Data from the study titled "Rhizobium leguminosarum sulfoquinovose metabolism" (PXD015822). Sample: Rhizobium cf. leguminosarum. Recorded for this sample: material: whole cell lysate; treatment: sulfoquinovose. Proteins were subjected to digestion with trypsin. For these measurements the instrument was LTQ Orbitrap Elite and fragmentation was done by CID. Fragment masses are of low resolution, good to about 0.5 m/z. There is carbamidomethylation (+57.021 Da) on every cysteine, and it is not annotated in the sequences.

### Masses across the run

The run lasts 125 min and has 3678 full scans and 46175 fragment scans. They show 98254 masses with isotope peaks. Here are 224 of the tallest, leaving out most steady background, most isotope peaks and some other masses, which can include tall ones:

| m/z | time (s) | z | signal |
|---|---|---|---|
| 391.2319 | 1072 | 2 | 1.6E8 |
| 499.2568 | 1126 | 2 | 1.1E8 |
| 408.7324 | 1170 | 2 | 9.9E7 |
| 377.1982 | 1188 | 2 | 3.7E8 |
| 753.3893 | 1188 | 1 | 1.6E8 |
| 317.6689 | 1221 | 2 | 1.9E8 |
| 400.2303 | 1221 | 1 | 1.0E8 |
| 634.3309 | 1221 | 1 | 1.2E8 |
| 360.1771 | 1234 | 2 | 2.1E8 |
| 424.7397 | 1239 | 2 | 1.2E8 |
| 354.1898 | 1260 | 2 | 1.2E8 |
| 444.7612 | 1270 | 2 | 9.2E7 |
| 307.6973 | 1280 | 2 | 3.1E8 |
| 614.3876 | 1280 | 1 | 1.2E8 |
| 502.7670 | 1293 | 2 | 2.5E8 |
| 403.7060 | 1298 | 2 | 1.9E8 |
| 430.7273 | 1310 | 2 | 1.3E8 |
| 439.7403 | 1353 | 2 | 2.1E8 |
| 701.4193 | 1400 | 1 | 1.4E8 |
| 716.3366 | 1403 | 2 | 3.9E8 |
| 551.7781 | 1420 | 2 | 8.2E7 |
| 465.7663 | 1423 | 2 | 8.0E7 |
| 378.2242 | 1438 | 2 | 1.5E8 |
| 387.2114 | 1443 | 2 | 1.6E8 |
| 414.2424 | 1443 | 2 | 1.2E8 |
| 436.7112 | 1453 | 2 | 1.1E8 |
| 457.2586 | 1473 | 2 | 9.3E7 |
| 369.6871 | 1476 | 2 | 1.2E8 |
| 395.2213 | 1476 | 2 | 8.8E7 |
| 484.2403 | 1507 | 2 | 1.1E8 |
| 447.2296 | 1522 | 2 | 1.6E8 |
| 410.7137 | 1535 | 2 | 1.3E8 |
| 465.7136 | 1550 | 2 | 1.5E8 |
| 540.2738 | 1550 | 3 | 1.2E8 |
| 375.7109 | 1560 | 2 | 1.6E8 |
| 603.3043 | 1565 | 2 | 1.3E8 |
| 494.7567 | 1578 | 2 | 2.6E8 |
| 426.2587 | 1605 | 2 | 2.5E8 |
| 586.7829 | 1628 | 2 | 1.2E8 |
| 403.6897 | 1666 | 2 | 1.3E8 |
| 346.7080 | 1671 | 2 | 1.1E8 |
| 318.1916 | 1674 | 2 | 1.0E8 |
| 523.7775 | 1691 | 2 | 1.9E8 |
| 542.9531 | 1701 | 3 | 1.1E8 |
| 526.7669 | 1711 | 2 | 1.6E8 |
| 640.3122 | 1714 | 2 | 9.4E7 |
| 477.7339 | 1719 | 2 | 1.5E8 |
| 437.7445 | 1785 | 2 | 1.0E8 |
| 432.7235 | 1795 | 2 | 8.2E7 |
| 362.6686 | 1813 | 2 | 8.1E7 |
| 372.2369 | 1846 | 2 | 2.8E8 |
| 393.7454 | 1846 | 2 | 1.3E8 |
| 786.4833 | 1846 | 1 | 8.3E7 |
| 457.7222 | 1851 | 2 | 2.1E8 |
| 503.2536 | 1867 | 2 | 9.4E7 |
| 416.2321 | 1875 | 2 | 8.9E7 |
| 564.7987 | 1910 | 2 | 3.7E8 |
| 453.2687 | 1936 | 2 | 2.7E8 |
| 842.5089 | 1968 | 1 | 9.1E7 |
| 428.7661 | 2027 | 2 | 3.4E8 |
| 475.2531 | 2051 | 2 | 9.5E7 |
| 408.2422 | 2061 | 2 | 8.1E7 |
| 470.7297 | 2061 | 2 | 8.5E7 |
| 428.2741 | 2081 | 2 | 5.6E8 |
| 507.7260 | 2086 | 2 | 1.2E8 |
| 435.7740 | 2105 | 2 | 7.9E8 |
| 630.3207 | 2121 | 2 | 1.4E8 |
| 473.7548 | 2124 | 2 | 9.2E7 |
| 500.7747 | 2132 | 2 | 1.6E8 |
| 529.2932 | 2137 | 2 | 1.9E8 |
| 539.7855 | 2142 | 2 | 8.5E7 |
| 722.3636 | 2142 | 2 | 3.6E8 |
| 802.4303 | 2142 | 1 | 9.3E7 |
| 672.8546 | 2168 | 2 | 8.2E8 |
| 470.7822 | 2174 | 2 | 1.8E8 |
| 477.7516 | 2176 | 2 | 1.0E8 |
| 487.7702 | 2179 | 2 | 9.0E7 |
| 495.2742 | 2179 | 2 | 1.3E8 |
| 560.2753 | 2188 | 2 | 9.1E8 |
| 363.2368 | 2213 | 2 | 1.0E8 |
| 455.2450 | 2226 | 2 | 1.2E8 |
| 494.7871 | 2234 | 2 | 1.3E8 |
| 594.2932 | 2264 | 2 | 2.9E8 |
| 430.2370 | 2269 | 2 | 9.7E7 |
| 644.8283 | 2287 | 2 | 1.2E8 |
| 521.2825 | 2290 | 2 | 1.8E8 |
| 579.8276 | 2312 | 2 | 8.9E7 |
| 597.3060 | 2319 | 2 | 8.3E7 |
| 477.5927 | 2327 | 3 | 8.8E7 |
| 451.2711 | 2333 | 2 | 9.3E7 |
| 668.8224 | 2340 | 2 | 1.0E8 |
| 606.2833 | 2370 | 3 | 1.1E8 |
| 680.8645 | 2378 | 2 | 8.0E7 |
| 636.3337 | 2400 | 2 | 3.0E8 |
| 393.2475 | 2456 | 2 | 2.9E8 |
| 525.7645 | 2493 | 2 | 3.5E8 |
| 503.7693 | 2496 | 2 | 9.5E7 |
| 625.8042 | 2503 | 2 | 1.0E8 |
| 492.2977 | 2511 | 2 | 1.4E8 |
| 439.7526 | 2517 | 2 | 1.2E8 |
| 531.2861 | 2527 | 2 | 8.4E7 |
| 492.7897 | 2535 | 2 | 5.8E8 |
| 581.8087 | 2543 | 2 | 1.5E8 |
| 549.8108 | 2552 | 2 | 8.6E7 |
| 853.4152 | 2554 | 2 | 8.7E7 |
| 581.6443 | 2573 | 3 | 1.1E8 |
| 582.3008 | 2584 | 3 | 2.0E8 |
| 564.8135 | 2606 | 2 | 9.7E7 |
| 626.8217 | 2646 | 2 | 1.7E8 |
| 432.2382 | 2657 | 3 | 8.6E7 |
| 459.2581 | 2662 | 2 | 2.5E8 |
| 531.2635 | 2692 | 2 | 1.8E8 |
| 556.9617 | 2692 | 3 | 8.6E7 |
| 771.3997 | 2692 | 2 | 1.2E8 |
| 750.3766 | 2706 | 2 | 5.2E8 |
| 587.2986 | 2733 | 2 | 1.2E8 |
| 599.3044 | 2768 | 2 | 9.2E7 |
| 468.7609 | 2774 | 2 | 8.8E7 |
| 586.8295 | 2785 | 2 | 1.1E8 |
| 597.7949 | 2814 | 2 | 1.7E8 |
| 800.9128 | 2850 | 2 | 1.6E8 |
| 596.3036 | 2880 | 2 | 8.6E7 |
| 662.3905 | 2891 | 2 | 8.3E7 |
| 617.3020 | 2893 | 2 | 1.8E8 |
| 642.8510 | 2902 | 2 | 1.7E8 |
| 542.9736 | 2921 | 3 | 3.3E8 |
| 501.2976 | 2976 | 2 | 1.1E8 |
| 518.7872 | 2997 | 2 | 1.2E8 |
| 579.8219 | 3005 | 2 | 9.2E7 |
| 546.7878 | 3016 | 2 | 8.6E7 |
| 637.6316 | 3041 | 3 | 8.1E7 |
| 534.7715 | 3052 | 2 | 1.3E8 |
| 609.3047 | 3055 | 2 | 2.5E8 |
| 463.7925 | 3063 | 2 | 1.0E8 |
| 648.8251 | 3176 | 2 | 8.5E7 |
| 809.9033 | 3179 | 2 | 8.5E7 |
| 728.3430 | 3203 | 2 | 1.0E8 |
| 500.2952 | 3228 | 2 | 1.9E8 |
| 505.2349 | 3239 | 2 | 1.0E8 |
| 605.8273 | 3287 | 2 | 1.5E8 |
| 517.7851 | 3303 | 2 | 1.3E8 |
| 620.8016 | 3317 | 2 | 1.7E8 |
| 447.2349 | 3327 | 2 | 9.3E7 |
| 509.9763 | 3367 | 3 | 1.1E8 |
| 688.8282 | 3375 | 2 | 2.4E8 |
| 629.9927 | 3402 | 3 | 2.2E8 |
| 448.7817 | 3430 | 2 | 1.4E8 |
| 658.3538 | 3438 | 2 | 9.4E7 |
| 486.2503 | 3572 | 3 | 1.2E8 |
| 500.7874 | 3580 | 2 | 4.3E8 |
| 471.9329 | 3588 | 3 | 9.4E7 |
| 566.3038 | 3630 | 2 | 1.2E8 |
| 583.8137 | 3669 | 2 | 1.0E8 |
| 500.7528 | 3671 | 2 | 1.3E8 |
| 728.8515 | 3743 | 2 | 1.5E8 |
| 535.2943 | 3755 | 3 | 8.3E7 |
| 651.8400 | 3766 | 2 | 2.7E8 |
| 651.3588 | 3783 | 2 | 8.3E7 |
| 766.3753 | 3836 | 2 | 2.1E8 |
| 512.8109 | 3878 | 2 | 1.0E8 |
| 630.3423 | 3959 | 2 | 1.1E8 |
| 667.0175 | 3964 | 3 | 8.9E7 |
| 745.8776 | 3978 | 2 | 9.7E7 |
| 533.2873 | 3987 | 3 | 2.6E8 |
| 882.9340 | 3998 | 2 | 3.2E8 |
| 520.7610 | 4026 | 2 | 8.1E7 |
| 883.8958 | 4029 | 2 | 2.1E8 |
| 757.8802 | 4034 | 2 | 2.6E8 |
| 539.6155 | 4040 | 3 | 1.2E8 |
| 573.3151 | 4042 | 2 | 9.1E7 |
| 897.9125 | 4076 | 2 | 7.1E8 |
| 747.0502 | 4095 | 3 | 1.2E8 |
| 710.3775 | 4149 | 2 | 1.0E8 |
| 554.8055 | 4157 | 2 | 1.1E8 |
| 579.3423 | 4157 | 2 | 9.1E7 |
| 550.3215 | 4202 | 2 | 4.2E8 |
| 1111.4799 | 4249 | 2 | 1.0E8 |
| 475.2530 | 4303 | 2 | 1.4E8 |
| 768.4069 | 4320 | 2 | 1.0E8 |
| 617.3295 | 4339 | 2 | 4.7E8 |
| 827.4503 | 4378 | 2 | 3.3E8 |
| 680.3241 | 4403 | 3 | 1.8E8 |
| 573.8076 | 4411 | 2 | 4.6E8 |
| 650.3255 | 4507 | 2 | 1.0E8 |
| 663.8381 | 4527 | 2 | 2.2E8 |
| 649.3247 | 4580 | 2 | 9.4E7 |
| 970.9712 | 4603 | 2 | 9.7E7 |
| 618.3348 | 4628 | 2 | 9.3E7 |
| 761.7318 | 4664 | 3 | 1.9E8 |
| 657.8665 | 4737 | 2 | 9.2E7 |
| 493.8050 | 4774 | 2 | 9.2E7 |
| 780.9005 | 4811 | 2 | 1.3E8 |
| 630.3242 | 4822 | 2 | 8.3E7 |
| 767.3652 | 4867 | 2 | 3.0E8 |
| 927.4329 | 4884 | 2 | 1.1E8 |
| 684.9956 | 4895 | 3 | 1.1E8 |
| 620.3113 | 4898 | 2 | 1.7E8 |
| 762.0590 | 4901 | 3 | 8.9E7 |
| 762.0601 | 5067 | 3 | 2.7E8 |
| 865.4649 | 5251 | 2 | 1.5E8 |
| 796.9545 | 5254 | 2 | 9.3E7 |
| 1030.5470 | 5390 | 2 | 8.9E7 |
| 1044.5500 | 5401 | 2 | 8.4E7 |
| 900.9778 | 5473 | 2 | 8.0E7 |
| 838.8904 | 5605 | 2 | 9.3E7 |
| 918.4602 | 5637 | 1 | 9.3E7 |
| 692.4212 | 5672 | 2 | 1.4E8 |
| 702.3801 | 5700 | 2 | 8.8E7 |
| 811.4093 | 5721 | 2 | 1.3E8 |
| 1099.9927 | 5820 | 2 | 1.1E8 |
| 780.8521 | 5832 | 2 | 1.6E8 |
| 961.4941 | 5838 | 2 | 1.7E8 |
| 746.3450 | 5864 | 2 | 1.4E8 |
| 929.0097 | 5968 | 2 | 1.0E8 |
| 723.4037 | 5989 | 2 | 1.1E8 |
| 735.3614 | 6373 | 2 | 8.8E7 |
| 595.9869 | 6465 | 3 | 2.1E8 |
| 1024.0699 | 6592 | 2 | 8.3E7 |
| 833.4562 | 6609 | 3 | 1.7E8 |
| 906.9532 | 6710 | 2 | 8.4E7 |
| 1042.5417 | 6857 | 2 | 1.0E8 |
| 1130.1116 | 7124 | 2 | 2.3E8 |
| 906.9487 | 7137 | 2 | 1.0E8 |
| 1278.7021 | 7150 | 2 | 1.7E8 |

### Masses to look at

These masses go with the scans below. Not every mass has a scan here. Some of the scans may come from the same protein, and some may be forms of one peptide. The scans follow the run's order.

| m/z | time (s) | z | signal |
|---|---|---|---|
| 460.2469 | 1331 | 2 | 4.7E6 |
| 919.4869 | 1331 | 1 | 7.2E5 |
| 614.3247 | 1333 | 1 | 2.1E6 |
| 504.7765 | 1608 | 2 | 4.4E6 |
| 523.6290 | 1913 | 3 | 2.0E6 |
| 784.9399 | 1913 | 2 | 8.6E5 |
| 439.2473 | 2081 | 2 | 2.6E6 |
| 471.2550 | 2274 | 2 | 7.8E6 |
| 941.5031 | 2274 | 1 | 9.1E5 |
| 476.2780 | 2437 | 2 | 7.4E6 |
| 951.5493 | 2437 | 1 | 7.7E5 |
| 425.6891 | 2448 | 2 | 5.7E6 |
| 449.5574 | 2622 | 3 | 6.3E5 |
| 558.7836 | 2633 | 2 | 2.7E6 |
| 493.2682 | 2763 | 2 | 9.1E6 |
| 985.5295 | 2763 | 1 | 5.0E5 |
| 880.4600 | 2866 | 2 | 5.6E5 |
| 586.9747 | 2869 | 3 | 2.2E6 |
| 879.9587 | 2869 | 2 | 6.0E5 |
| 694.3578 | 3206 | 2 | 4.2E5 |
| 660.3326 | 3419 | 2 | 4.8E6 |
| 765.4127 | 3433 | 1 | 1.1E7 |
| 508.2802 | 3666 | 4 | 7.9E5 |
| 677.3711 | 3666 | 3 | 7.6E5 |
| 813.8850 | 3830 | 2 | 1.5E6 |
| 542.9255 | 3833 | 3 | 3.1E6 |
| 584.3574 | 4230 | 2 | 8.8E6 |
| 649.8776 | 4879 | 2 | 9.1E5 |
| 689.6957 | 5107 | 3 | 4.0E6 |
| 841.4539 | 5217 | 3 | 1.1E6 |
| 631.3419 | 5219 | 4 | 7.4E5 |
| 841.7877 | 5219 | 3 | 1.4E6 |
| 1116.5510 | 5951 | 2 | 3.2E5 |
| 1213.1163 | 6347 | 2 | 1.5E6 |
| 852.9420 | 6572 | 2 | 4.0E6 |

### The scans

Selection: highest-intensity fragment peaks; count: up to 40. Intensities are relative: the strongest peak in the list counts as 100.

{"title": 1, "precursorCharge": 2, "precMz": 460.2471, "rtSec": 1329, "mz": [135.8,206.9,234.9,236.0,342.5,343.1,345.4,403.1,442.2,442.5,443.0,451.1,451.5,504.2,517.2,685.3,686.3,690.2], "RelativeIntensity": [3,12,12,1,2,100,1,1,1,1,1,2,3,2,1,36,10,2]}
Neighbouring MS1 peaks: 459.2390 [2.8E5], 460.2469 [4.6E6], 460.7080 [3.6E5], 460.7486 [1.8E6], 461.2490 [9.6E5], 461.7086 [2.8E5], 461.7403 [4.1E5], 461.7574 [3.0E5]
Matched peaks: {"685.3": "y7", "343.1": "y7++", "234.9": "b2", "403.1": "b4", "206.9": "a2", "451.1": "precursor-H2O++", "686.3": "y7 isotope"}
First choice: YAPAVEAAK
Reliability: fairly confident
From: Gfo/Idh/MocA family oxidoreductase (HLI17_06585, A0A7Y2R264, Rhizobium laguerreae)

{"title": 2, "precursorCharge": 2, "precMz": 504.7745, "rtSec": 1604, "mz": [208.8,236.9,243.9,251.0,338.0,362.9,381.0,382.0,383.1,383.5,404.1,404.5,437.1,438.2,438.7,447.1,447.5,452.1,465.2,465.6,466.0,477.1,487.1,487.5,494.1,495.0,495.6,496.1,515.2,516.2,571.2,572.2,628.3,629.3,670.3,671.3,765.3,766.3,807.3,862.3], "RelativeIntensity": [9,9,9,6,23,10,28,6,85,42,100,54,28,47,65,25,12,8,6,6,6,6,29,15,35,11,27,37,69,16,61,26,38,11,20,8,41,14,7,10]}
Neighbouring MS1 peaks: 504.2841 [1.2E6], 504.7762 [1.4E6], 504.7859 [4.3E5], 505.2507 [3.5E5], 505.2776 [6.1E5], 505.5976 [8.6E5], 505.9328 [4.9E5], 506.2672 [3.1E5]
Matched peaks: {"515.2": "y5", "628.3": "y6", "765.3": "y7", "383.1": "y7++", "447.1": "y8++", "243.9": "b2", "381.0": "b3", "494.1": "b4", "862.3": "b8", "362.9": "b3-H2O", "477.1": "b4-NH3", "496.1": "precursor-H2O++", "382.0": "b3 isotope", "495.0": "b4 isotope", "516.2": "y5 isotope", "629.3": "y6 isotope", "766.3": "y7 isotope"}
First choice: DQHLPSIAK
Reliability: tentative
From: Gfo/Idh/MocA family oxidoreductase (HLI17_06585, A0A7Y2R264, Rhizobium laguerreae), if the peptide is right

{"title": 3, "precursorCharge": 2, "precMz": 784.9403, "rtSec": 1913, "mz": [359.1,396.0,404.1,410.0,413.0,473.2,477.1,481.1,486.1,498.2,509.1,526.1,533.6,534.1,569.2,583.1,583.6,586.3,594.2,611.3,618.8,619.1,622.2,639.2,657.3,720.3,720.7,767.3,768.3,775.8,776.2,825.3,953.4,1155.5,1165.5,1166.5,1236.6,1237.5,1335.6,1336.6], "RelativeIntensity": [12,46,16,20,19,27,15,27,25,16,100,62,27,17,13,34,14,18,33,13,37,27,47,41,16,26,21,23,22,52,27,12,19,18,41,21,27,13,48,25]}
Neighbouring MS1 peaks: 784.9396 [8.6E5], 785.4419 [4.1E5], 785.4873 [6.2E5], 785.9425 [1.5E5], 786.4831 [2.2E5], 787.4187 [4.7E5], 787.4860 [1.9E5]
Matched peaks: {"404.1": "y4", "1155.5": "y12", "720.3": "y15++", "639.2": "b7", "825.3": "b9", "953.4": "b10", "1165.5": "b12", "583.1": "b12++", "1236.6": "b13", "618.8": "b13++", "1335.6": "b14", "486.1": "y5-NH3", "396.0": "b4-H2O", "622.2": "b7-NH3", "611.3": "a7", "775.8": "precursor-H2O++", "1166.5": "b12 isotope", "1237.5": "b13 isotope", "1336.6": "b14 isotope"}
First choice: EAGRPAGSVQLVAVSK
Reliability: fairly confident
From: a variant or close relative of Pyridoxal phosphate homeostasis protein (HLI17_05225, A0A7Y2R1N3, Rhizobium laguerreae)

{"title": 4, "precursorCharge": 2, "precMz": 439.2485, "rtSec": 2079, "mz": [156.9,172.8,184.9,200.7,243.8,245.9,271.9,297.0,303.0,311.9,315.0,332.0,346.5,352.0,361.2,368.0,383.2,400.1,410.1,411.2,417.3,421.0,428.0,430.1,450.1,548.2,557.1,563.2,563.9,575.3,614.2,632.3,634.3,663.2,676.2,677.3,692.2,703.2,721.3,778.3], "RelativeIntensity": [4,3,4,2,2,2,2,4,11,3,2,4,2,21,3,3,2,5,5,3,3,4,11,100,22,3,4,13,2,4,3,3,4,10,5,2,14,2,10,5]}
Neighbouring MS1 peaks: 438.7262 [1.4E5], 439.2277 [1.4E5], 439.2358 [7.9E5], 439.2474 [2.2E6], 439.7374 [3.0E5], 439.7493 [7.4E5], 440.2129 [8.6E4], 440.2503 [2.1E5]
Matched peaks: {"245.9": "y2", "303.0": "y3", "450.1": "y4", "563.2": "y5", "634.3": "y6", "721.3": "y7", "361.2": "y7++", "778.3": "y8", "315.0": "b4", "428.0": "b5", "575.3": "b6", "632.3": "b7", "703.2": "b8", "297.0": "b4-H2O", "410.1": "b5-H2O", "557.1": "b6-H2O", "614.2": "b7-H2O", "400.1": "a5", "430.1": "precursor-H2O++"}
First choice: VGSAIFGAR
Reliability: confident
From: Pyridoxal phosphate homeostasis protein (HLI17_05225, A0A7Y2R1N3, Rhizobium laguerreae)

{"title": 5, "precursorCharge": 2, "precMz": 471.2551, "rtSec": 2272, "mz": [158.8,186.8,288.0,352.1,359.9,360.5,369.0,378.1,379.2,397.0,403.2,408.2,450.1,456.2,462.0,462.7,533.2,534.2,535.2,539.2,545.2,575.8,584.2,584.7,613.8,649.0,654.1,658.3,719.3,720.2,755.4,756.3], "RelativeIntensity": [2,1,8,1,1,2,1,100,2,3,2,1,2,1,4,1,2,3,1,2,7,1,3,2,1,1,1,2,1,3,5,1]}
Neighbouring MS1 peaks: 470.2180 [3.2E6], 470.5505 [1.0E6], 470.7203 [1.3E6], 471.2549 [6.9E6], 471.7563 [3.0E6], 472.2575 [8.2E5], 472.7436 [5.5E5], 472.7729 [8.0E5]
Matched peaks: {"288.0": "y2", "545.2": "y5", "658.3": "y6", "755.4": "y7", "378.1": "y7++", "397.0": "b4", "539.2": "b6", "450.1": "b5-H2O", "756.3": "y7 isotope"}
First choice: DAPIAADIR
Reliability: confident
From: Gfo/Idh/MocA family oxidoreductase (HLI17_06585, A0A7Y2R264, Rhizobium laguerreae)

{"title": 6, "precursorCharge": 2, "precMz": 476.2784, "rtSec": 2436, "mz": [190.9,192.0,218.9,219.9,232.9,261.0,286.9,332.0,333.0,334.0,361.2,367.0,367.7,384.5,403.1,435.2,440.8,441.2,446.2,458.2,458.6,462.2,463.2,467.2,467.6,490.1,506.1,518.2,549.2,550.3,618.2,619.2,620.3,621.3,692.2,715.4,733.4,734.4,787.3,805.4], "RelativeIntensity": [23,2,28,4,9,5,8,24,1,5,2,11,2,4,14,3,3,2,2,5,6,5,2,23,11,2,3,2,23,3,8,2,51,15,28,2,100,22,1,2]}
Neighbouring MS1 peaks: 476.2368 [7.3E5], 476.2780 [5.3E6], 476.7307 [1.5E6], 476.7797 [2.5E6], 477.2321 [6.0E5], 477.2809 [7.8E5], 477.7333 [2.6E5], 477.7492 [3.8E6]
Matched peaks: {"361.2": "y3", "549.2": "y5", "620.3": "y6", "733.4": "y7", "367.0": "y7++", "440.8": "y8++", "218.9": "b2", "332.0": "b3", "403.1": "b4", "692.2": "b7", "805.4": "b8", "787.3": "b8-H2O", "190.9": "a2", "467.2": "precursor-H2O++", "550.3": "y5 isotope", "621.3": "y6 isotope", "734.4": "y7 isotope"}
First choice: AFLASTTIK
Reliability: confident
From: Gfo/Idh/MocA family oxidoreductase (HLI17_06585, A0A7Y2R264, Rhizobium laguerreae)

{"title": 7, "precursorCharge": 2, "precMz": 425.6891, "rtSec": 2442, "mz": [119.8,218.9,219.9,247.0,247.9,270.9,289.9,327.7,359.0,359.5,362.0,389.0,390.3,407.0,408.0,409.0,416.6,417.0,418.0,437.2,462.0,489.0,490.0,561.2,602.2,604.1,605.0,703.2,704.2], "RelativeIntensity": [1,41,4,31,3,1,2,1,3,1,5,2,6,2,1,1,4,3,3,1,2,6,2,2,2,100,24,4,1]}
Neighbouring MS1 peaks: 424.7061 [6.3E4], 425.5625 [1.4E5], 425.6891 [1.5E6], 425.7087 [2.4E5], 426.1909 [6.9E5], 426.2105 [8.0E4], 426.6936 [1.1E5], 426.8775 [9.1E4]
Matched peaks: {"418.0": "y3", "489.0": "y4", "604.1": "y5", "703.2": "y6", "247.0": "b2", "362.0": "b3", "359.0": "b6++", "218.9": "a2", "416.6": "precursor-H2O++", "490.0": "y4 isotope", "605.0": "y5 isotope", "704.2": "y6 isotope"}
First choice: FVDAFHD
Reliability: confident
From: Gfo/Idh/MocA family oxidoreductase (HLI17_06585, A0A7Y2R264, Rhizobium laguerreae)

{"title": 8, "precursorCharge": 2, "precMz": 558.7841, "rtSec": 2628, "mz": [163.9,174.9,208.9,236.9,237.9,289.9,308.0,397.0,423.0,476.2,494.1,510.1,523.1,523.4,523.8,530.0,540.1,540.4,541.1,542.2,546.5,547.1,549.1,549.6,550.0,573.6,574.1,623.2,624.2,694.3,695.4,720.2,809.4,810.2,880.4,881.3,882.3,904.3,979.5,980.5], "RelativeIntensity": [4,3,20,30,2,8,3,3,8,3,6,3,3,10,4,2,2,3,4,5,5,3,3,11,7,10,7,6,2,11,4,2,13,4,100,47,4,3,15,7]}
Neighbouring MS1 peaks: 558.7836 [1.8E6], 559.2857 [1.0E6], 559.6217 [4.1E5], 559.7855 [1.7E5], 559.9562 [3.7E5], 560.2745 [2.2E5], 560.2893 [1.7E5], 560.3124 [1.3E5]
Matched peaks: {"174.9": "y1", "694.3": "y6", "809.4": "y7", "880.4": "y8", "979.5": "y9", "236.9": "b2", "308.0": "b3", "423.0": "b4", "494.1": "b5", "289.9": "b3-H2O", "208.9": "a2", "549.6": "precursor-H2O++", "695.4": "y6 isotope", "810.2": "y7 isotope", "881.3": "y8 isotope", "980.5": "y9 isotope"}
First choice: HVADAFMLGR
Reliability: confident
From: a variant or close relative of Gfo/Idh/MocA family oxidoreductase (HLI17_06585, A0A7Y2R264, Rhizobium laguerreae)

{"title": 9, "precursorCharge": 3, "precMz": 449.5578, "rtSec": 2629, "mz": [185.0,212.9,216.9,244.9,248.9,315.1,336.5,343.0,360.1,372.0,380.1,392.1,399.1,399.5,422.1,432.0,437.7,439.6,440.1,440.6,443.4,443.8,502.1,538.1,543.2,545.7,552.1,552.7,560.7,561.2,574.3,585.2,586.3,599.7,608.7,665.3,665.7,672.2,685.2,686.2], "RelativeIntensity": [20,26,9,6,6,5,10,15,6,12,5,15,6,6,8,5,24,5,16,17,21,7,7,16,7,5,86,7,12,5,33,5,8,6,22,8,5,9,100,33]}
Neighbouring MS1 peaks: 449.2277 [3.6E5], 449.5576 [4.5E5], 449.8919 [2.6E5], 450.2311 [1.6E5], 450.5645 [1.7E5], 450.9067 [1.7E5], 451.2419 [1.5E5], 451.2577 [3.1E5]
Matched peaks: {"399.1": "y3", "585.2": "y4", "672.2": "y5", "545.7": "y9++", "543.2": "b10++", "586.3": "b6-H2O"}
First choice: QGASLFASWHSR
Reliability: confident
From: Gfo/Idh/MocA family oxidoreductase (HLI17_06585, A0A7Y2R264, Rhizobium laguerreae)

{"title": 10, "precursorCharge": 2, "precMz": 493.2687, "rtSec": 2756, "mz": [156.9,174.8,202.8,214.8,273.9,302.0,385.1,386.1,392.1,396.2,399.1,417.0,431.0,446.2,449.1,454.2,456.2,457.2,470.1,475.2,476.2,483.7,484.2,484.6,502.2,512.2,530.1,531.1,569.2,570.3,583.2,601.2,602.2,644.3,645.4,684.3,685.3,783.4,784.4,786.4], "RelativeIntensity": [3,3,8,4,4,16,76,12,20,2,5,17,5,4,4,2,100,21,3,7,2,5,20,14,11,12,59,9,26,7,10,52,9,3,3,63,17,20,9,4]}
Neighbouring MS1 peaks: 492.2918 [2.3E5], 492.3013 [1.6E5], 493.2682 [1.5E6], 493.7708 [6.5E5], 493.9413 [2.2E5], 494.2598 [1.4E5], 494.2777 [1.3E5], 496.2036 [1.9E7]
Matched peaks: {"385.1": "y3", "456.2": "y4", "569.2": "y5", "684.3": "y6", "783.4": "y7", "392.1": "y7++", "202.8": "b2", "302.0": "b3", "417.0": "b4", "530.1": "b5", "601.2": "b6", "399.1": "b4-H2O", "512.2": "b5-H2O", "583.2": "b6-H2O", "273.9": "a3", "502.2": "a5", "484.2": "precursor-H2O++", "386.1": "y3 isotope", "457.2": "y4 isotope", "531.1": "b5 isotope", "570.3": "y5 isotope", "602.2": "b6 isotope", "685.3": "y6 isotope", "784.4": "y7 isotope"}
First choice: SDVDLAPLR
Reliability: confident
From: Gfo/Idh/MocA family oxidoreductase (HLI17_06585, A0A7Y2R264, Rhizobium laguerreae)

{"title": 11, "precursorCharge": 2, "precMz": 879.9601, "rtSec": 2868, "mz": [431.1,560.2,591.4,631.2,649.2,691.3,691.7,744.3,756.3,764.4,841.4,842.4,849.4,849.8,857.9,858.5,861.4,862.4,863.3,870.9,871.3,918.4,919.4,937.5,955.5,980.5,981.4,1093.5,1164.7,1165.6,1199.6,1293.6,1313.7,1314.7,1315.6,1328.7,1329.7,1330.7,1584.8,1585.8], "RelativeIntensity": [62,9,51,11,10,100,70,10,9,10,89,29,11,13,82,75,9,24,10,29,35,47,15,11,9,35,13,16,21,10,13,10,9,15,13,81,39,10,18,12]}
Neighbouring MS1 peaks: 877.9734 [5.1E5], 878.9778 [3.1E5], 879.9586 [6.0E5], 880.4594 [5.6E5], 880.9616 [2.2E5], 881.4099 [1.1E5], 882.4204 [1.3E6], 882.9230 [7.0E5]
Matched peaks: {"431.1": "y4", "841.4": "y8", "591.4": "y11++", "691.3": "y13++", "649.2": "b6", "918.4": "b8", "1199.6": "b11", "1328.7": "b12", "1584.8": "b15", "980.5": "y9-NH3", "1093.5": "y10-NH3", "1164.7": "y11-NH3", "1293.6": "y12-NH3", "631.2": "b6-H2O", "560.2": "b5-H2O or y5", "744.3": "b7-H2O or y7", "871.3": "precursor-H2O++", "842.4": "y8 isotope", "919.4": "b8 isotope", "981.4": "y9-NH3 isotope", "1165.6": "y11-NH3 isotope", "1329.7": "b12 isotope", "1585.8": "b15 isotope"}
First choice: TFEAEAIRPAIEAGQR
Reliability: confident
From: Pyridoxal phosphate homeostasis protein (HLI17_05225, A0A7Y2R1N3, Rhizobium laguerreae)

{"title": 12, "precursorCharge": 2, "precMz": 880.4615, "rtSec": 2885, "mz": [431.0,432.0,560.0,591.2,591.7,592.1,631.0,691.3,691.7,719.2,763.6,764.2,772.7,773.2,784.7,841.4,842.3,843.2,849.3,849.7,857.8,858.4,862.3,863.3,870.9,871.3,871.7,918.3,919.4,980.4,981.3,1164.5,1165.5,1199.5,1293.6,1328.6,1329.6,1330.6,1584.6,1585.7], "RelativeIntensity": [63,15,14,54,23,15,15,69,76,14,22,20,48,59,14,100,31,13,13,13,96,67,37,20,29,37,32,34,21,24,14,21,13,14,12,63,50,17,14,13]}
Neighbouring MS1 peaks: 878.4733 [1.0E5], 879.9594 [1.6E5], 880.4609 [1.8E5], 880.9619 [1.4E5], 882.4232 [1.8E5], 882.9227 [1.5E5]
Matched peaks: {"431.0": "y4", "841.4": "y8", "591.2": "y11++", "691.7": "y13++", "918.3": "b8", "1199.5": "b11", "1328.6": "b12", "1584.6": "b15", "980.4": "y9-NH3", "1164.5": "y11-NH3", "1293.6": "y12-NH3", "631.0": "b6-H2O", "560.0": "y5 or b5-H2O", "871.3": "precursor-H2O++", "871.7": "precursor-NH3++", "432.0": "y4 isotope", "842.3": "y8 isotope", "919.4": "b8 isotope", "981.3": "y9-NH3 isotope", "1165.5": "y11-NH3 isotope", "1329.6": "b12 isotope", "1585.7": "b15 isotope"}
First choice: TFEAEAIRPAIEAGQR via the M+1 peak
Reliability: fairly confident
From: Pyridoxal phosphate homeostasis protein (HLI17_05225, A0A7Y2R1N3, Rhizobium laguerreae)

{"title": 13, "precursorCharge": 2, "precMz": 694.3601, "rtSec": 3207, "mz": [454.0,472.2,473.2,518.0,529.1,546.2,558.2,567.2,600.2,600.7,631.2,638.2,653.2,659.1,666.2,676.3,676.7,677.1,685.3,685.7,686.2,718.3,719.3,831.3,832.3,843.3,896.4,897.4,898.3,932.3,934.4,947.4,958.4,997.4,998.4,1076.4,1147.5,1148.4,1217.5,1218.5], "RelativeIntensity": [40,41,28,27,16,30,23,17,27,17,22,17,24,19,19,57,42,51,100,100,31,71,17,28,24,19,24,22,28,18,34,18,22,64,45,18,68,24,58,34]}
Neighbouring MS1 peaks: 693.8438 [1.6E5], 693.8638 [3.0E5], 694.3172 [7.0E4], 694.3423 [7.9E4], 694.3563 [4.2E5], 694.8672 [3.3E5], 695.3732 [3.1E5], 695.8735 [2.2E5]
Matched peaks: {"454.0": "y4", "567.2": "y5", "666.2": "y6", "896.4": "y8", "997.4": "y9", "1217.5": "y11", "934.4": "b9", "685.3": "precursor-H2O++", "998.4": "y9 isotope", "1218.5": "y11 isotope"}
First choice: AVGYTTEVLSYGK
Reliability: confident
From: histidine kinase (GGE66_002515, A0A7W9ZTR1, Rhizobium leguminosarum)

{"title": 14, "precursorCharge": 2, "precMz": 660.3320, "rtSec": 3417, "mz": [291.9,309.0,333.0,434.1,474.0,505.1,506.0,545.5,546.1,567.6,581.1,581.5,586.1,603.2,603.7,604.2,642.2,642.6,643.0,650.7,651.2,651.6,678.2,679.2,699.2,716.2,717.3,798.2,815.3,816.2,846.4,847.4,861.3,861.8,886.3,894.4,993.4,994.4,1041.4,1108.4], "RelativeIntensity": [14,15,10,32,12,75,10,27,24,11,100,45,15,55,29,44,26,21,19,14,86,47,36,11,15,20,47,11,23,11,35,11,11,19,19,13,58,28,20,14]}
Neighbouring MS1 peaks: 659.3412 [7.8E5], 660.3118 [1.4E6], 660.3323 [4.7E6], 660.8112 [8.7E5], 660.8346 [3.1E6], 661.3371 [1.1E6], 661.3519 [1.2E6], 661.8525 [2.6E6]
Matched peaks: {"333.0": "y3", "434.1": "y4", "505.1": "y5", "717.3": "y7", "846.4": "y8", "993.4": "y9", "1108.4": "y10", "603.7": "y11++", "474.0": "b4", "716.2": "b6", "815.3": "b7", "886.3": "b8", "309.0": "b3-H2O", "586.1": "b5-NH3", "699.2": "b6-NH3", "798.2": "b7-NH3", "1041.4": "b10-NH3", "651.2": "precursor-H2O++", "506.0": "y5 isotope", "816.2": "b7 isotope", "847.4": "y8 isotope", "994.4": "y9 isotope"}
First choice: NPDFELVATASR
Reliability: confident
From: Gfo/Idh/MocA family oxidoreductase (HLI17_06585, A0A7Y2R264, Rhizobium laguerreae)

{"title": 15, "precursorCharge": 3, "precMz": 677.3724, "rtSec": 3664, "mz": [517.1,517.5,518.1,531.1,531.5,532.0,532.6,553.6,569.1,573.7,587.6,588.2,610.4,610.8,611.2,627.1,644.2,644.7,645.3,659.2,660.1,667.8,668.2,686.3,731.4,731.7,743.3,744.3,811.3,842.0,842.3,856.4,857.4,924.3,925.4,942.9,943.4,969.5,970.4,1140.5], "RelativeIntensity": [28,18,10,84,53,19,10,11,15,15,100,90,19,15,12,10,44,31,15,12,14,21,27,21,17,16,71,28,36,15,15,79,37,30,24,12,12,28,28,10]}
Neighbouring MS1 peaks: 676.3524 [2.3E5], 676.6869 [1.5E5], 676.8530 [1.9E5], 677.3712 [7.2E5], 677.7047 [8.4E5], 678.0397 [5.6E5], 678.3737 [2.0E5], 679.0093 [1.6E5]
Matched peaks: {"686.3": "y6", "743.3": "y7", "856.4": "y8", "969.5": "y9", "553.6": "y10++", "610.4": "y11++", "731.4": "y13++", "569.1": "b5", "811.3": "b7", "924.3": "b8", "531.1": "b9++", "587.6": "b10++", "644.2": "b11++", "842.0": "b15++", "942.9": "b17++", "744.3": "y7 isotope", "857.4": "y8 isotope"}
First choice: AERPDIELHLIGPLQSNK
Reliability: confident
From: Pyridoxal phosphate homeostasis protein (HLI17_05225, A0A7Y2R1N3, Rhizobium laguerreae)

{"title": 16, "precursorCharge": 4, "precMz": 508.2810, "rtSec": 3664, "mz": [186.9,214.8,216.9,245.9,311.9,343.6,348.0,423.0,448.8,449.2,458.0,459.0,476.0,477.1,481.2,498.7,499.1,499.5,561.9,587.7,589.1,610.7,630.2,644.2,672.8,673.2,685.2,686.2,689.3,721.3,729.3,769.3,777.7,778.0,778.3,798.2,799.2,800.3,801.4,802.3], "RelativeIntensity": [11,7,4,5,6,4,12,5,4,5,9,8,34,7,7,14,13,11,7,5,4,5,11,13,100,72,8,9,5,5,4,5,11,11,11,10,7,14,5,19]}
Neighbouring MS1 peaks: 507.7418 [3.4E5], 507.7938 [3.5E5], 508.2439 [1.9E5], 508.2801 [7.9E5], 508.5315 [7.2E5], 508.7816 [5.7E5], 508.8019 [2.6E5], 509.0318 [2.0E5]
Same neutral mass as scan 15, in a different charge state and at about the same time. The peaks in common include that scan's b10++, b11++ and y6.
Matched peaks: {"348.0": "y3", "476.0": "y4", "589.1": "y5", "686.2": "y6", "343.6": "y6++", "587.7": "b10++", "644.2": "b11++", "672.8": "b12++", "721.3": "b13++", "777.7": "b14++", "458.0": "y4-H2O", "477.1": "y4 isotope"}
First choice: AERPDIELHLIGPLQSNK
Reliability: fairly confident
From: Pyridoxal phosphate homeostasis protein (HLI17_05225, A0A7Y2R1N3, Rhizobium laguerreae)

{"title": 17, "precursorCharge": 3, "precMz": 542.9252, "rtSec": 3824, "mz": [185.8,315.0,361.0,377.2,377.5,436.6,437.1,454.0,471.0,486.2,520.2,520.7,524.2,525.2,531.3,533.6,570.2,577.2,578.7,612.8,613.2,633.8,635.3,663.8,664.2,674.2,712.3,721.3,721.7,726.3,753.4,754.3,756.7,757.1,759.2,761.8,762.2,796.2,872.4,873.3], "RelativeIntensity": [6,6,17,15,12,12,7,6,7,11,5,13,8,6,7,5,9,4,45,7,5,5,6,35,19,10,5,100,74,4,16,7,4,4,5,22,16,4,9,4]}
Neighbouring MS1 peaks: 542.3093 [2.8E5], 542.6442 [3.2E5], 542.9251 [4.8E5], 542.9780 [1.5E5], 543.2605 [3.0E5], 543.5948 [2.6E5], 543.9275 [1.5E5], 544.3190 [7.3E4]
Matched peaks: {"361.0": "y2", "578.7": "y9++", "635.3": "y10++", "663.8": "y11++", "721.3": "y12++", "756.7": "y13++", "185.8": "b2", "471.0": "b5", "633.8": "b12++", "454.0": "b5-NH3", "570.2": "y9-NH3++ or y9-H2O++"}
First choice: NADGLPVHAEFDWR
Reliability: confident
From: a variant or close relative of Gfo/Idh/MocA family oxidoreductase (HLI17_06585, A0A7Y2R264, Rhizobium laguerreae)

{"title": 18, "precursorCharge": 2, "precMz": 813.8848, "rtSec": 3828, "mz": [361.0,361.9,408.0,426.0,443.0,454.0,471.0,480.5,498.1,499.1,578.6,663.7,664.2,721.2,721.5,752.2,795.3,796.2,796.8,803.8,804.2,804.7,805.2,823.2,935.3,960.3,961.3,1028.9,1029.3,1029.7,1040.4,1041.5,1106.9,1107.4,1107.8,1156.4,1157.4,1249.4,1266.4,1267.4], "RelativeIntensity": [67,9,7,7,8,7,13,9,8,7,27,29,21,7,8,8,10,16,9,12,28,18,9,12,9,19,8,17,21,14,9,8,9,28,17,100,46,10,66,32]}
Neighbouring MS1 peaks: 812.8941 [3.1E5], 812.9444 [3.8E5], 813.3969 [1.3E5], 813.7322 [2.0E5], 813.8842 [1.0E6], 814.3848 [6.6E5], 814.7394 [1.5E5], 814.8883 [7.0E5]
The same neutral mass as scan 17, in a different charge state and at about the same time. Shared peaks include scan 17's b5, y2, y9++, y11++ and y12++.
Matched peaks: {"361.0": "y2", "752.2": "y5", "823.2": "y6", "960.3": "y7", "480.5": "y7++", "1156.4": "y9", "578.6": "y9++", "663.7": "y11++", "721.5": "y12++", "471.0": "b5", "804.2": "b8", "1266.4": "b12", "454.0": "b5-NH3", "1249.4": "b12-NH3", "443.0": "a5", "804.7": "precursor-H2O++", "361.9": "y2 isotope", "961.3": "y7 isotope", "1157.4": "y9 isotope", "1267.4": "b12 isotope"}
First choice: NADGLPVHAEFDWR
Reliability: confident
From: a variant or close relative of Gfo/Idh/MocA family oxidoreductase (HLI17_06585, A0A7Y2R264, Rhizobium laguerreae)

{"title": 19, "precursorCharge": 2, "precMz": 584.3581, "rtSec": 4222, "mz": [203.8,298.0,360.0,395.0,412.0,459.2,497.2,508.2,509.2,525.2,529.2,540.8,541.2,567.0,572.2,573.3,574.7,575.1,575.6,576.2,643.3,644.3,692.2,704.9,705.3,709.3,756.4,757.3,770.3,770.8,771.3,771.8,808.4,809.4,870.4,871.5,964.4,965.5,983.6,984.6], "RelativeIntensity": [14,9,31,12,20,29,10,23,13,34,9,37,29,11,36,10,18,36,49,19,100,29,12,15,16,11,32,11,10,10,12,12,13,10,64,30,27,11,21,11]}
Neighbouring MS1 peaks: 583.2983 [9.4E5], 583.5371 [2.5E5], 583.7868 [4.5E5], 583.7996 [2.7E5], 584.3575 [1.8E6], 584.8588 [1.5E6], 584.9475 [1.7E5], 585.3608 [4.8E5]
Matched peaks: {"360.0": "y4", "459.2": "y5", "572.2": "y6", "643.3": "y7", "756.4": "y8", "870.4": "y9", "983.6": "y10", "540.8": "y11++", "298.0": "b3", "412.0": "b4", "525.2": "b5", "709.3": "b7", "808.4": "b8", "964.4": "b10", "395.0": "b4-NH3", "508.2": "b5-NH3", "692.2": "b7-NH3", "497.2": "a5", "575.6": "precursor-H2O++", "573.3": "y6 isotope", "644.3": "y7 isotope", "757.3": "y8 isotope", "871.5": "y9 isotope", "965.5": "b10 isotope", "984.6": "y10 isotope"}
First choice: SPINLAIVGVGK
Reliability: confident
From: Gfo/Idh/MocA family oxidoreductase (HLI17_06585, A0A7Y2R264, Rhizobium laguerreae)

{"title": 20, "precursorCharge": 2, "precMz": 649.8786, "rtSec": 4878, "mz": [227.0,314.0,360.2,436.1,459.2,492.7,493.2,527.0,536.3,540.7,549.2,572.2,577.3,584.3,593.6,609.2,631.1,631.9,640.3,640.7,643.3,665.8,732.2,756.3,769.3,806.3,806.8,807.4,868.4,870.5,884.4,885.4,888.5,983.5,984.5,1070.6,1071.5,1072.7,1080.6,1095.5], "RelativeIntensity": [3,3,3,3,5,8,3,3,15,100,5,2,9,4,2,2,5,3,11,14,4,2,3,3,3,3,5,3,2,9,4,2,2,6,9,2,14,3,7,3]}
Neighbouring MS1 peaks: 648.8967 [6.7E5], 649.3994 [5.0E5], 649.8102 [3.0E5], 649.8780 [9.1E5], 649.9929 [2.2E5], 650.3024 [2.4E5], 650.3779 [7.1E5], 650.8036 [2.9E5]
Compared with scan 19, the neutral mass is about 131.04 Da heavier. Shared peaks include that scan's y4, y5, y6, y7, y8, y9, y10 and y11++. Shifted by that mass: scan 19's b10 to 1095.5 (b11 here).
Matched peaks: {"360.2": "y4", "459.2": "y5", "572.2": "y6", "643.3": "y7", "756.3": "y8", "870.5": "y9", "983.5": "y10", "492.7": "y10++", "1080.6": "y11", "540.7": "y11++", "584.3": "y12++", "1095.5": "b11", "640.7": "precursor-H2O++"}
First choice: MSPINLAIVGVGK
Reliability: confident
From: Gfo/Idh/MocA family oxidoreductase (HLI17_06585, A0A7Y2R264, Rhizobium laguerreae)

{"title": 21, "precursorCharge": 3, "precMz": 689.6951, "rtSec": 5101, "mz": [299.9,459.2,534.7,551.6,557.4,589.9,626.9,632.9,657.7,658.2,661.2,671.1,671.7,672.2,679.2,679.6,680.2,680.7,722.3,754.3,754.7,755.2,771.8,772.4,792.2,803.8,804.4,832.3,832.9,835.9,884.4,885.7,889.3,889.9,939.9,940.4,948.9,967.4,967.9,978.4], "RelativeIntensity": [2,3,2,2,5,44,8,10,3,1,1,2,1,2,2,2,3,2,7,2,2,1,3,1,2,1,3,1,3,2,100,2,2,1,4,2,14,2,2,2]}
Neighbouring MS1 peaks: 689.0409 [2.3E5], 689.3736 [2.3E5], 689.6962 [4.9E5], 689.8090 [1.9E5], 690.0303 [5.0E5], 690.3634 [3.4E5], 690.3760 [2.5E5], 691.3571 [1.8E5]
Matched peaks: {"679.6": "y6", "939.9": "y8", "832.9": "b14++"}
First choice: STQHM[+15.9949]KEAQAFLKFVTGK
Reliability: tentative

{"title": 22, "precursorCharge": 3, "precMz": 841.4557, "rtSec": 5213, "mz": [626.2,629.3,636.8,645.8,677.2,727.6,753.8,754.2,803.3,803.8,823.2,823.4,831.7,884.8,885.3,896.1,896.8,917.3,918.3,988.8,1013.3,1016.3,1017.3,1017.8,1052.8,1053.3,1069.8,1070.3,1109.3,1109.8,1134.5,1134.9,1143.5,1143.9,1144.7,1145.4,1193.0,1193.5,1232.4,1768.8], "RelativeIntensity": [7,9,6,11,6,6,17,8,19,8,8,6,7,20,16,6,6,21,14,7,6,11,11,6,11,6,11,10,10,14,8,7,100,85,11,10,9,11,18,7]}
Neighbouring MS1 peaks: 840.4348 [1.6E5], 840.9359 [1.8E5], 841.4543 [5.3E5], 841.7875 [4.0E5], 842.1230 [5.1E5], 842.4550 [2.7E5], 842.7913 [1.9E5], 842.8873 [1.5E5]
Matched peaks: {"917.3": "y9", "1016.3": "y10", "1145.4": "y11", "1232.4": "y12", "1768.8": "y18", "884.8": "y18++", "1013.3": "y20++", "1069.8": "y21++", "1143.5": "y22++", "1193.5": "y23++", "626.2": "b5", "754.2": "b6", "645.8": "b12++", "753.8": "b14++", "803.3": "b15++", "896.1": "b17++", "1017.8": "b19++", "1052.8": "b20++", "1109.8": "b21++", "1134.5": "y22-H2O++", "636.8": "b12-H2O++", "918.3": "y9 isotope"}
First choice: HVFLEKPPGATLSEVADLEALASK
Reliability: confident
From: Gfo/Idh/MocA family oxidoreductase (HLI17_06585, A0A7Y2R264, Rhizobium laguerreae)

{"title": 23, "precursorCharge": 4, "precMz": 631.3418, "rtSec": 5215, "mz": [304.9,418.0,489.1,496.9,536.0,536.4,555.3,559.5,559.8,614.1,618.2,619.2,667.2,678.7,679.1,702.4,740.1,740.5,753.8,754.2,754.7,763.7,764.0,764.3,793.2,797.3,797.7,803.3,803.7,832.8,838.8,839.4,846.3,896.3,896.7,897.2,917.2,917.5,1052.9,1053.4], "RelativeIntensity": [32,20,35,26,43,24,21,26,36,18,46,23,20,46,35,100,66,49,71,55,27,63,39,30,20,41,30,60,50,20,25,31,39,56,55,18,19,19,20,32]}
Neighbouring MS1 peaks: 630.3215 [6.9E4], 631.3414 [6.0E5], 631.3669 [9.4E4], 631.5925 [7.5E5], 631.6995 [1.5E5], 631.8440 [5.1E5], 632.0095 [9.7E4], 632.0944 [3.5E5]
The same neutral mass as scan 22, at another charge and at about the same time. Shared peaks include that scan's b14++, b15++, b17++ and y9.
Matched peaks: {"304.9": "y3", "418.0": "y4", "489.1": "y5", "618.2": "y6", "846.3": "y8", "917.2": "y9", "753.8": "b14++", "803.3": "b15++", "536.0": "b15+++", "839.4": "b16++", "559.8": "b16+++", "896.3": "b17++", "678.7": "b19+++", "1053.4": "b20++", "702.4": "b20+++", "740.1": "b21+++", "763.7": "b22+++", "496.9": "b4 or b14-H2O+++", "619.2": "y6 isotope"}
First choice: HVFLEKPPGATLSEVADLEALASK
Reliability: confident
From: Gfo/Idh/MocA family oxidoreductase (HLI17_06585, A0A7Y2R264, Rhizobium laguerreae)

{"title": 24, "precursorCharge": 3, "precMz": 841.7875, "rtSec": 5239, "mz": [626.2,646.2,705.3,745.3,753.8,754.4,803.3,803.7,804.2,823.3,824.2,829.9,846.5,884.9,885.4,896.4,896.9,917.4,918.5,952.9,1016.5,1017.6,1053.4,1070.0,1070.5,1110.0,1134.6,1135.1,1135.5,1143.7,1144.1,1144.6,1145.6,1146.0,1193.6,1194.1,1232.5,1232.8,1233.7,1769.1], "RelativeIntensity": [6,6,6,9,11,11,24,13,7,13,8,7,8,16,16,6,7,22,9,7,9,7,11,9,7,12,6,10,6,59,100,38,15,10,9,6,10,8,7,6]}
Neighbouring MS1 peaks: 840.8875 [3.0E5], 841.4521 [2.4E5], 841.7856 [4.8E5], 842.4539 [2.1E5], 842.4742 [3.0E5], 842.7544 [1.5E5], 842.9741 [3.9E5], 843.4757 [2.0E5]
Matched peaks: {"846.5": "y8", "917.4": "y9", "1016.5": "y10", "1232.5": "y12", "1769.1": "y18", "885.4": "y18++", "1070.0": "y21++", "1144.1": "y22++", "1193.6": "y23++", "626.2": "b5", "754.4": "b6", "646.2": "b12++", "753.8": "b14++", "803.3": "b15++", "896.9": "b17++", "952.9": "b18++", "1053.4": "b20++", "1110.0": "b21++", "1134.6": "y22-H2O++", "829.9": "b16-H2O++", "745.3": "b14-H2O++ or b14-NH3++", "918.5": "y9 isotope"}
First choice: HVFLEKPPGATLSEVADLEALASK via the M+1 peak
Reliability: confident
From: Gfo/Idh/MocA family oxidoreductase (HLI17_06585, A0A7Y2R264, Rhizobium laguerreae)

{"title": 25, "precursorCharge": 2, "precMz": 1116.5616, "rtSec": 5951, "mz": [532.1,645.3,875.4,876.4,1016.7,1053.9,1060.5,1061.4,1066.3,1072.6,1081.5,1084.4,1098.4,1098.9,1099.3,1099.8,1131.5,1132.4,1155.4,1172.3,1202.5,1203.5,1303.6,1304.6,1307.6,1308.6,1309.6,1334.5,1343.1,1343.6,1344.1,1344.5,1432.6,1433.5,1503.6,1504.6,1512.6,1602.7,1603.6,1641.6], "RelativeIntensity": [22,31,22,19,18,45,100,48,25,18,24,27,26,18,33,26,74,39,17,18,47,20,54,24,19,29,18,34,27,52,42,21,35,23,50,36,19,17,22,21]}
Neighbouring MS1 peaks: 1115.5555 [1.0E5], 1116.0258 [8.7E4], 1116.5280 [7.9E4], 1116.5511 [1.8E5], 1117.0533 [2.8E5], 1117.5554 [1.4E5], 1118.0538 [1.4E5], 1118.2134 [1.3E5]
Matched peaks: {"532.1": "y6", "645.3": "y7", "875.4": "y9", "1060.5": "y11", "1131.5": "y12", "1202.5": "y13", "1303.6": "y14", "1432.6": "y15", "1503.6": "y16", "1602.7": "y17", "1084.4": "b10-NH3", "1155.4": "b11-NH3", "1061.4": "y11 isotope", "1132.4": "y12 isotope", "1203.5": "y13 isotope", "1304.6": "y14 isotope", "1433.5": "y15 isotope", "1504.6": "y16 isotope"}
First choice: QSWDIVAETAAGQMVLAEGGAK
Reliability: fairly confident
From: Gfo/Idh/MocA family oxidoreductase (HLI17_06585, A0A7Y2R264, Rhizobium laguerreae)

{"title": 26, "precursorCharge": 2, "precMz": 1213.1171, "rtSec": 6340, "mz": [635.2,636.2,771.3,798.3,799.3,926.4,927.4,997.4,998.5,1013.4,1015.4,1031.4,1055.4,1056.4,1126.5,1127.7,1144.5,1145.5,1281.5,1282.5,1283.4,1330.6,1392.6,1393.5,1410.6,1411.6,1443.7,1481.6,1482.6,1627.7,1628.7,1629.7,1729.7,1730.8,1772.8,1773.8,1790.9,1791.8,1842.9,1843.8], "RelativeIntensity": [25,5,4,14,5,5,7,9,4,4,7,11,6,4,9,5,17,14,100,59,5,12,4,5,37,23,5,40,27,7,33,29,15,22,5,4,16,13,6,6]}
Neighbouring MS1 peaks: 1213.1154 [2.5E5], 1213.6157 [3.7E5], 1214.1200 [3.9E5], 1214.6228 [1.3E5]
Matched peaks: {"635.2": "y5", "798.3": "y6", "927.4": "y7", "1055.4": "y8", "1281.5": "y10", "1410.6": "y11", "1481.6": "y12", "1628.7": "y13", "1729.7": "y14", "1842.9": "y15", "1015.4": "b10", "1144.5": "b11", "1627.7": "b15", "1790.9": "b16", "1392.6": "y11-H2O", "1393.5": "y11-NH3", "926.4": "b9-H2O", "997.4": "b10-H2O", "1126.5": "b11-H2O", "1772.8": "b16-H2O", "636.2": "y5 isotope", "799.3": "y6 isotope", "1056.4": "y8 isotope", "1127.7": "b11-H2O isotope", "1145.5": "b11 isotope", "1282.5": "y10 isotope", "1411.6": "y11 isotope", "1482.6": "y12 isotope", "1629.7": "y13 isotope", "1791.8": "b16 isotope", "1843.8": "y15 isotope"}
First choice: LLIDGALTFAEPEQEYPSLYR
Reliability: confident
From: a variant or close relative of Gfo/Idh/MocA family oxidoreductase (HLI17_06585, A0A7Y2R264, Rhizobium laguerreae)

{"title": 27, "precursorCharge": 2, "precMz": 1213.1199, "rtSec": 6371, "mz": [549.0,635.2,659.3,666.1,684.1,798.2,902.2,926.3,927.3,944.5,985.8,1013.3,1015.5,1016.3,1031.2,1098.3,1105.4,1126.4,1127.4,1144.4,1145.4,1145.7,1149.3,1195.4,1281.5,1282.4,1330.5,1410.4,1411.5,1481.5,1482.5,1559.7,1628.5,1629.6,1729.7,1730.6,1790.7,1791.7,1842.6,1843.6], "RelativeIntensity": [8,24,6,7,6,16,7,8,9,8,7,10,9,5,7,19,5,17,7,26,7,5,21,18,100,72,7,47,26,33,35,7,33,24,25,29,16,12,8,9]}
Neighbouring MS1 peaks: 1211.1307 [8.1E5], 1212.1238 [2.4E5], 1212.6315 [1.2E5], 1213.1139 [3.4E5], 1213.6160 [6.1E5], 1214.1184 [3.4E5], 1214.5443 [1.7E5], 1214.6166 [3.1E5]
The same precursor as scan 26. Recurring here: that scan's y6, y7, y10, y11, y12, y13, y14 and y15.
Matched peaks: {"635.2": "y5", "798.2": "y6", "927.3": "y7", "1281.5": "y10", "1410.4": "y11", "1481.5": "y12", "1628.5": "y13", "1729.7": "y14", "1842.6": "y15", "985.8": "y17++", "944.5": "b9", "1015.5": "b10", "1144.4": "b11", "1790.7": "b16", "926.3": "b9-H2O", "1126.4": "b11-H2O", "1127.4": "b11-H2O isotope", "1145.4": "b11 isotope", "1282.4": "y10 isotope", "1411.5": "y11 isotope", "1482.5": "y12 isotope", "1629.6": "y13 isotope", "1730.6": "y14 isotope", "1791.7": "b16 isotope", "1843.6": "y15 isotope"}
First choice: LLIDGALTFAEPEQEYPSLYR
Reliability: confident
From: a variant or close relative of Gfo/Idh/MocA family oxidoreductase (HLI17_06585, A0A7Y2R264, Rhizobium laguerreae)

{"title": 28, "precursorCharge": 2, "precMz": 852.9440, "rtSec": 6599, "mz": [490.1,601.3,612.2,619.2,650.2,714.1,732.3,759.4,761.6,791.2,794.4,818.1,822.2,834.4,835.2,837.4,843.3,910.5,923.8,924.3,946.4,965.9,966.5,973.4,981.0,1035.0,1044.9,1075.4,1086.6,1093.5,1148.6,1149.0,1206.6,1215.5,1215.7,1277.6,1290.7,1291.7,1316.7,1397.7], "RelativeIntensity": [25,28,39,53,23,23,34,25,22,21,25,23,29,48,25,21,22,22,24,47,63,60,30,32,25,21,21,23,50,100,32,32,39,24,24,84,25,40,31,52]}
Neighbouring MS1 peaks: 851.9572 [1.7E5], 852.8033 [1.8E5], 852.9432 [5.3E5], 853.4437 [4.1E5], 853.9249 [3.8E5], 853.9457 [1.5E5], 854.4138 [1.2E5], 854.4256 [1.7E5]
Matched peaks: {"490.1": "y4", "619.2": "y5", "732.3": "y6", "946.4": "y8", "1093.5": "y9", "1206.6": "y10", "1277.6": "y11", "612.2": "b7", "759.4": "b8", "973.4": "b10", "1086.6": "b11", "1215.7": "b12", "1316.7": "b13", "601.3": "y5-H2O", "1075.4": "y9-H2O", "1397.7": "b14-H2O"}
First choice: AADAVALFDVIETVDR
Reliability: confident
From: Pyridoxal phosphate homeostasis protein (HLI17_05225, A0A7Y2R1N3, Rhizobium laguerreae)

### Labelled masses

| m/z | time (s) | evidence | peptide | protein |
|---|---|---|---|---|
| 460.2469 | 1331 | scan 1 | YAPAVEAAK | Gfo/Idh/MocA family oxidoreductase (A0A7Y2R264) |
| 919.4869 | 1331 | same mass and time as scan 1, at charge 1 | YAPAVEAAK | Gfo/Idh/MocA family oxidoreductase (A0A7Y2R264) |
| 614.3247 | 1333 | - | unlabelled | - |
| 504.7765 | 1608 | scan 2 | DQHLPSIAK (uncertain) | Gfo/Idh/MocA family oxidoreductase (A0A7Y2R264), if the peptide is right |
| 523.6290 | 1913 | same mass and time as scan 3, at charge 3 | EAGRPAGSVQLVAVSK | a variant or close relative of Pyridoxal phosphate homeostasis protein (A0A7Y2R1N3) |
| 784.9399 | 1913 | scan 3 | EAGRPAGSVQLVAVSK | a variant or close relative of Pyridoxal phosphate homeostasis protein (A0A7Y2R1N3) |
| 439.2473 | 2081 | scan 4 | VGSAIFGAR | Pyridoxal phosphate homeostasis protein (A0A7Y2R1N3) |
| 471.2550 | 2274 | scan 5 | DAPIAADIR | Gfo/Idh/MocA family oxidoreductase (A0A7Y2R264) |
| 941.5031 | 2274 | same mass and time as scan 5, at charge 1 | DAPIAADIR | Gfo/Idh/MocA family oxidoreductase (A0A7Y2R264) |
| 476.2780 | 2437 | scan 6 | AFLASTTIK | Gfo/Idh/MocA family oxidoreductase (A0A7Y2R264) |
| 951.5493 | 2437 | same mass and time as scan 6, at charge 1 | AFLASTTIK | Gfo/Idh/MocA family oxidoreductase (A0A7Y2R264) |
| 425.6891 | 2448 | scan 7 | FVDAFHD | Gfo/Idh/MocA family oxidoreductase (A0A7Y2R264) |
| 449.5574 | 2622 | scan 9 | QGASLFASWHSR | Gfo/Idh/MocA family oxidoreductase (A0A7Y2R264) |
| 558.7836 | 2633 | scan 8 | HVADAFMLGR | a variant or close relative of Gfo/Idh/MocA family oxidoreductase (A0A7Y2R264) |
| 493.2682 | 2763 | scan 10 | SDVDLAPLR | Gfo/Idh/MocA family oxidoreductase (A0A7Y2R264) |
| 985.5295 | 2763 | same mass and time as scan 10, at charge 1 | SDVDLAPLR | Gfo/Idh/MocA family oxidoreductase (A0A7Y2R264) |
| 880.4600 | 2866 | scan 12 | TFEAEAIRPAIEAGQR via the M+1 peak | Pyridoxal phosphate homeostasis protein (A0A7Y2R1N3) |
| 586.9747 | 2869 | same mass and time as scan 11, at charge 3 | TFEAEAIRPAIEAGQR | Pyridoxal phosphate homeostasis protein (A0A7Y2R1N3) |
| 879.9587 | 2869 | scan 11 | TFEAEAIRPAIEAGQR | Pyridoxal phosphate homeostasis protein (A0A7Y2R1N3) |
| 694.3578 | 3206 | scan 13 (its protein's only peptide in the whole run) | AVGYTTEVLSYGK | histidine kinase (A0A7W9ZTR1) (rests on one peptide) |
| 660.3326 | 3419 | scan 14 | NPDFELVATASR | Gfo/Idh/MocA family oxidoreductase (A0A7Y2R264) |
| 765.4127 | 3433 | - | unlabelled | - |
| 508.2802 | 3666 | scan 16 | AERPDIELHLIGPLQSNK | Pyridoxal phosphate homeostasis protein (A0A7Y2R1N3) |
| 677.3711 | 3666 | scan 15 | AERPDIELHLIGPLQSNK | Pyridoxal phosphate homeostasis protein (A0A7Y2R1N3) |
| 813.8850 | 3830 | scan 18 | NADGLPVHAEFDWR | a variant or close relative of Gfo/Idh/MocA family oxidoreductase (A0A7Y2R264) |
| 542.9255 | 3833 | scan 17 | NADGLPVHAEFDWR | a variant or close relative of Gfo/Idh/MocA family oxidoreductase (A0A7Y2R264) |
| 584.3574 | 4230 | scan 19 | SPINLAIVGVGK | Gfo/Idh/MocA family oxidoreductase (A0A7Y2R264) |
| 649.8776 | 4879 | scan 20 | MSPINLAIVGVGK | Gfo/Idh/MocA family oxidoreductase (A0A7Y2R264) |
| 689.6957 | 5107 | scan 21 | STQHM[+15.9949]KEAQAFLKFVTGK (only a guess) | - |
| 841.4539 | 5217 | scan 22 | HVFLEKPPGATLSEVADLEALASK | Gfo/Idh/MocA family oxidoreductase (A0A7Y2R264) |
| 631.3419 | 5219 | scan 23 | HVFLEKPPGATLSEVADLEALASK | Gfo/Idh/MocA family oxidoreductase (A0A7Y2R264) |
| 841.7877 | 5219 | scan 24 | HVFLEKPPGATLSEVADLEALASK via the M+1 peak | Gfo/Idh/MocA family oxidoreductase (A0A7Y2R264) |
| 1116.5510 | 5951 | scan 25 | QSWDIVAETAAGQMVLAEGGAK | Gfo/Idh/MocA family oxidoreductase (A0A7Y2R264) |
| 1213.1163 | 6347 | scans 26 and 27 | LLIDGALTFAEPEQEYPSLYR | a variant or close relative of Gfo/Idh/MocA family oxidoreductase (A0A7Y2R264) |
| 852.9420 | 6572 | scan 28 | AADAVALFDVIETVDR | Pyridoxal phosphate homeostasis protein (A0A7Y2R1N3) |

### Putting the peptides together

- Scans 1, 5, 6, 7, 8, 9, 10, 14, 17, 18, 19, 20, 22, 23, 24, 25, 26 and 27: 14 peptides of Gfo/Idh/MocA family oxidoreductase (HLI17_06585, A0A7Y2R264, Rhizobium laguerreae) or of its close relatives. Scan 2 may belong here too.
- Scans 3, 4, 11, 12, 15, 16 and 28: 5 peptides of Pyridoxal phosphate homeostasis protein (HLI17_05225, A0A7Y2R1N3, Rhizobium laguerreae) or of its close relatives.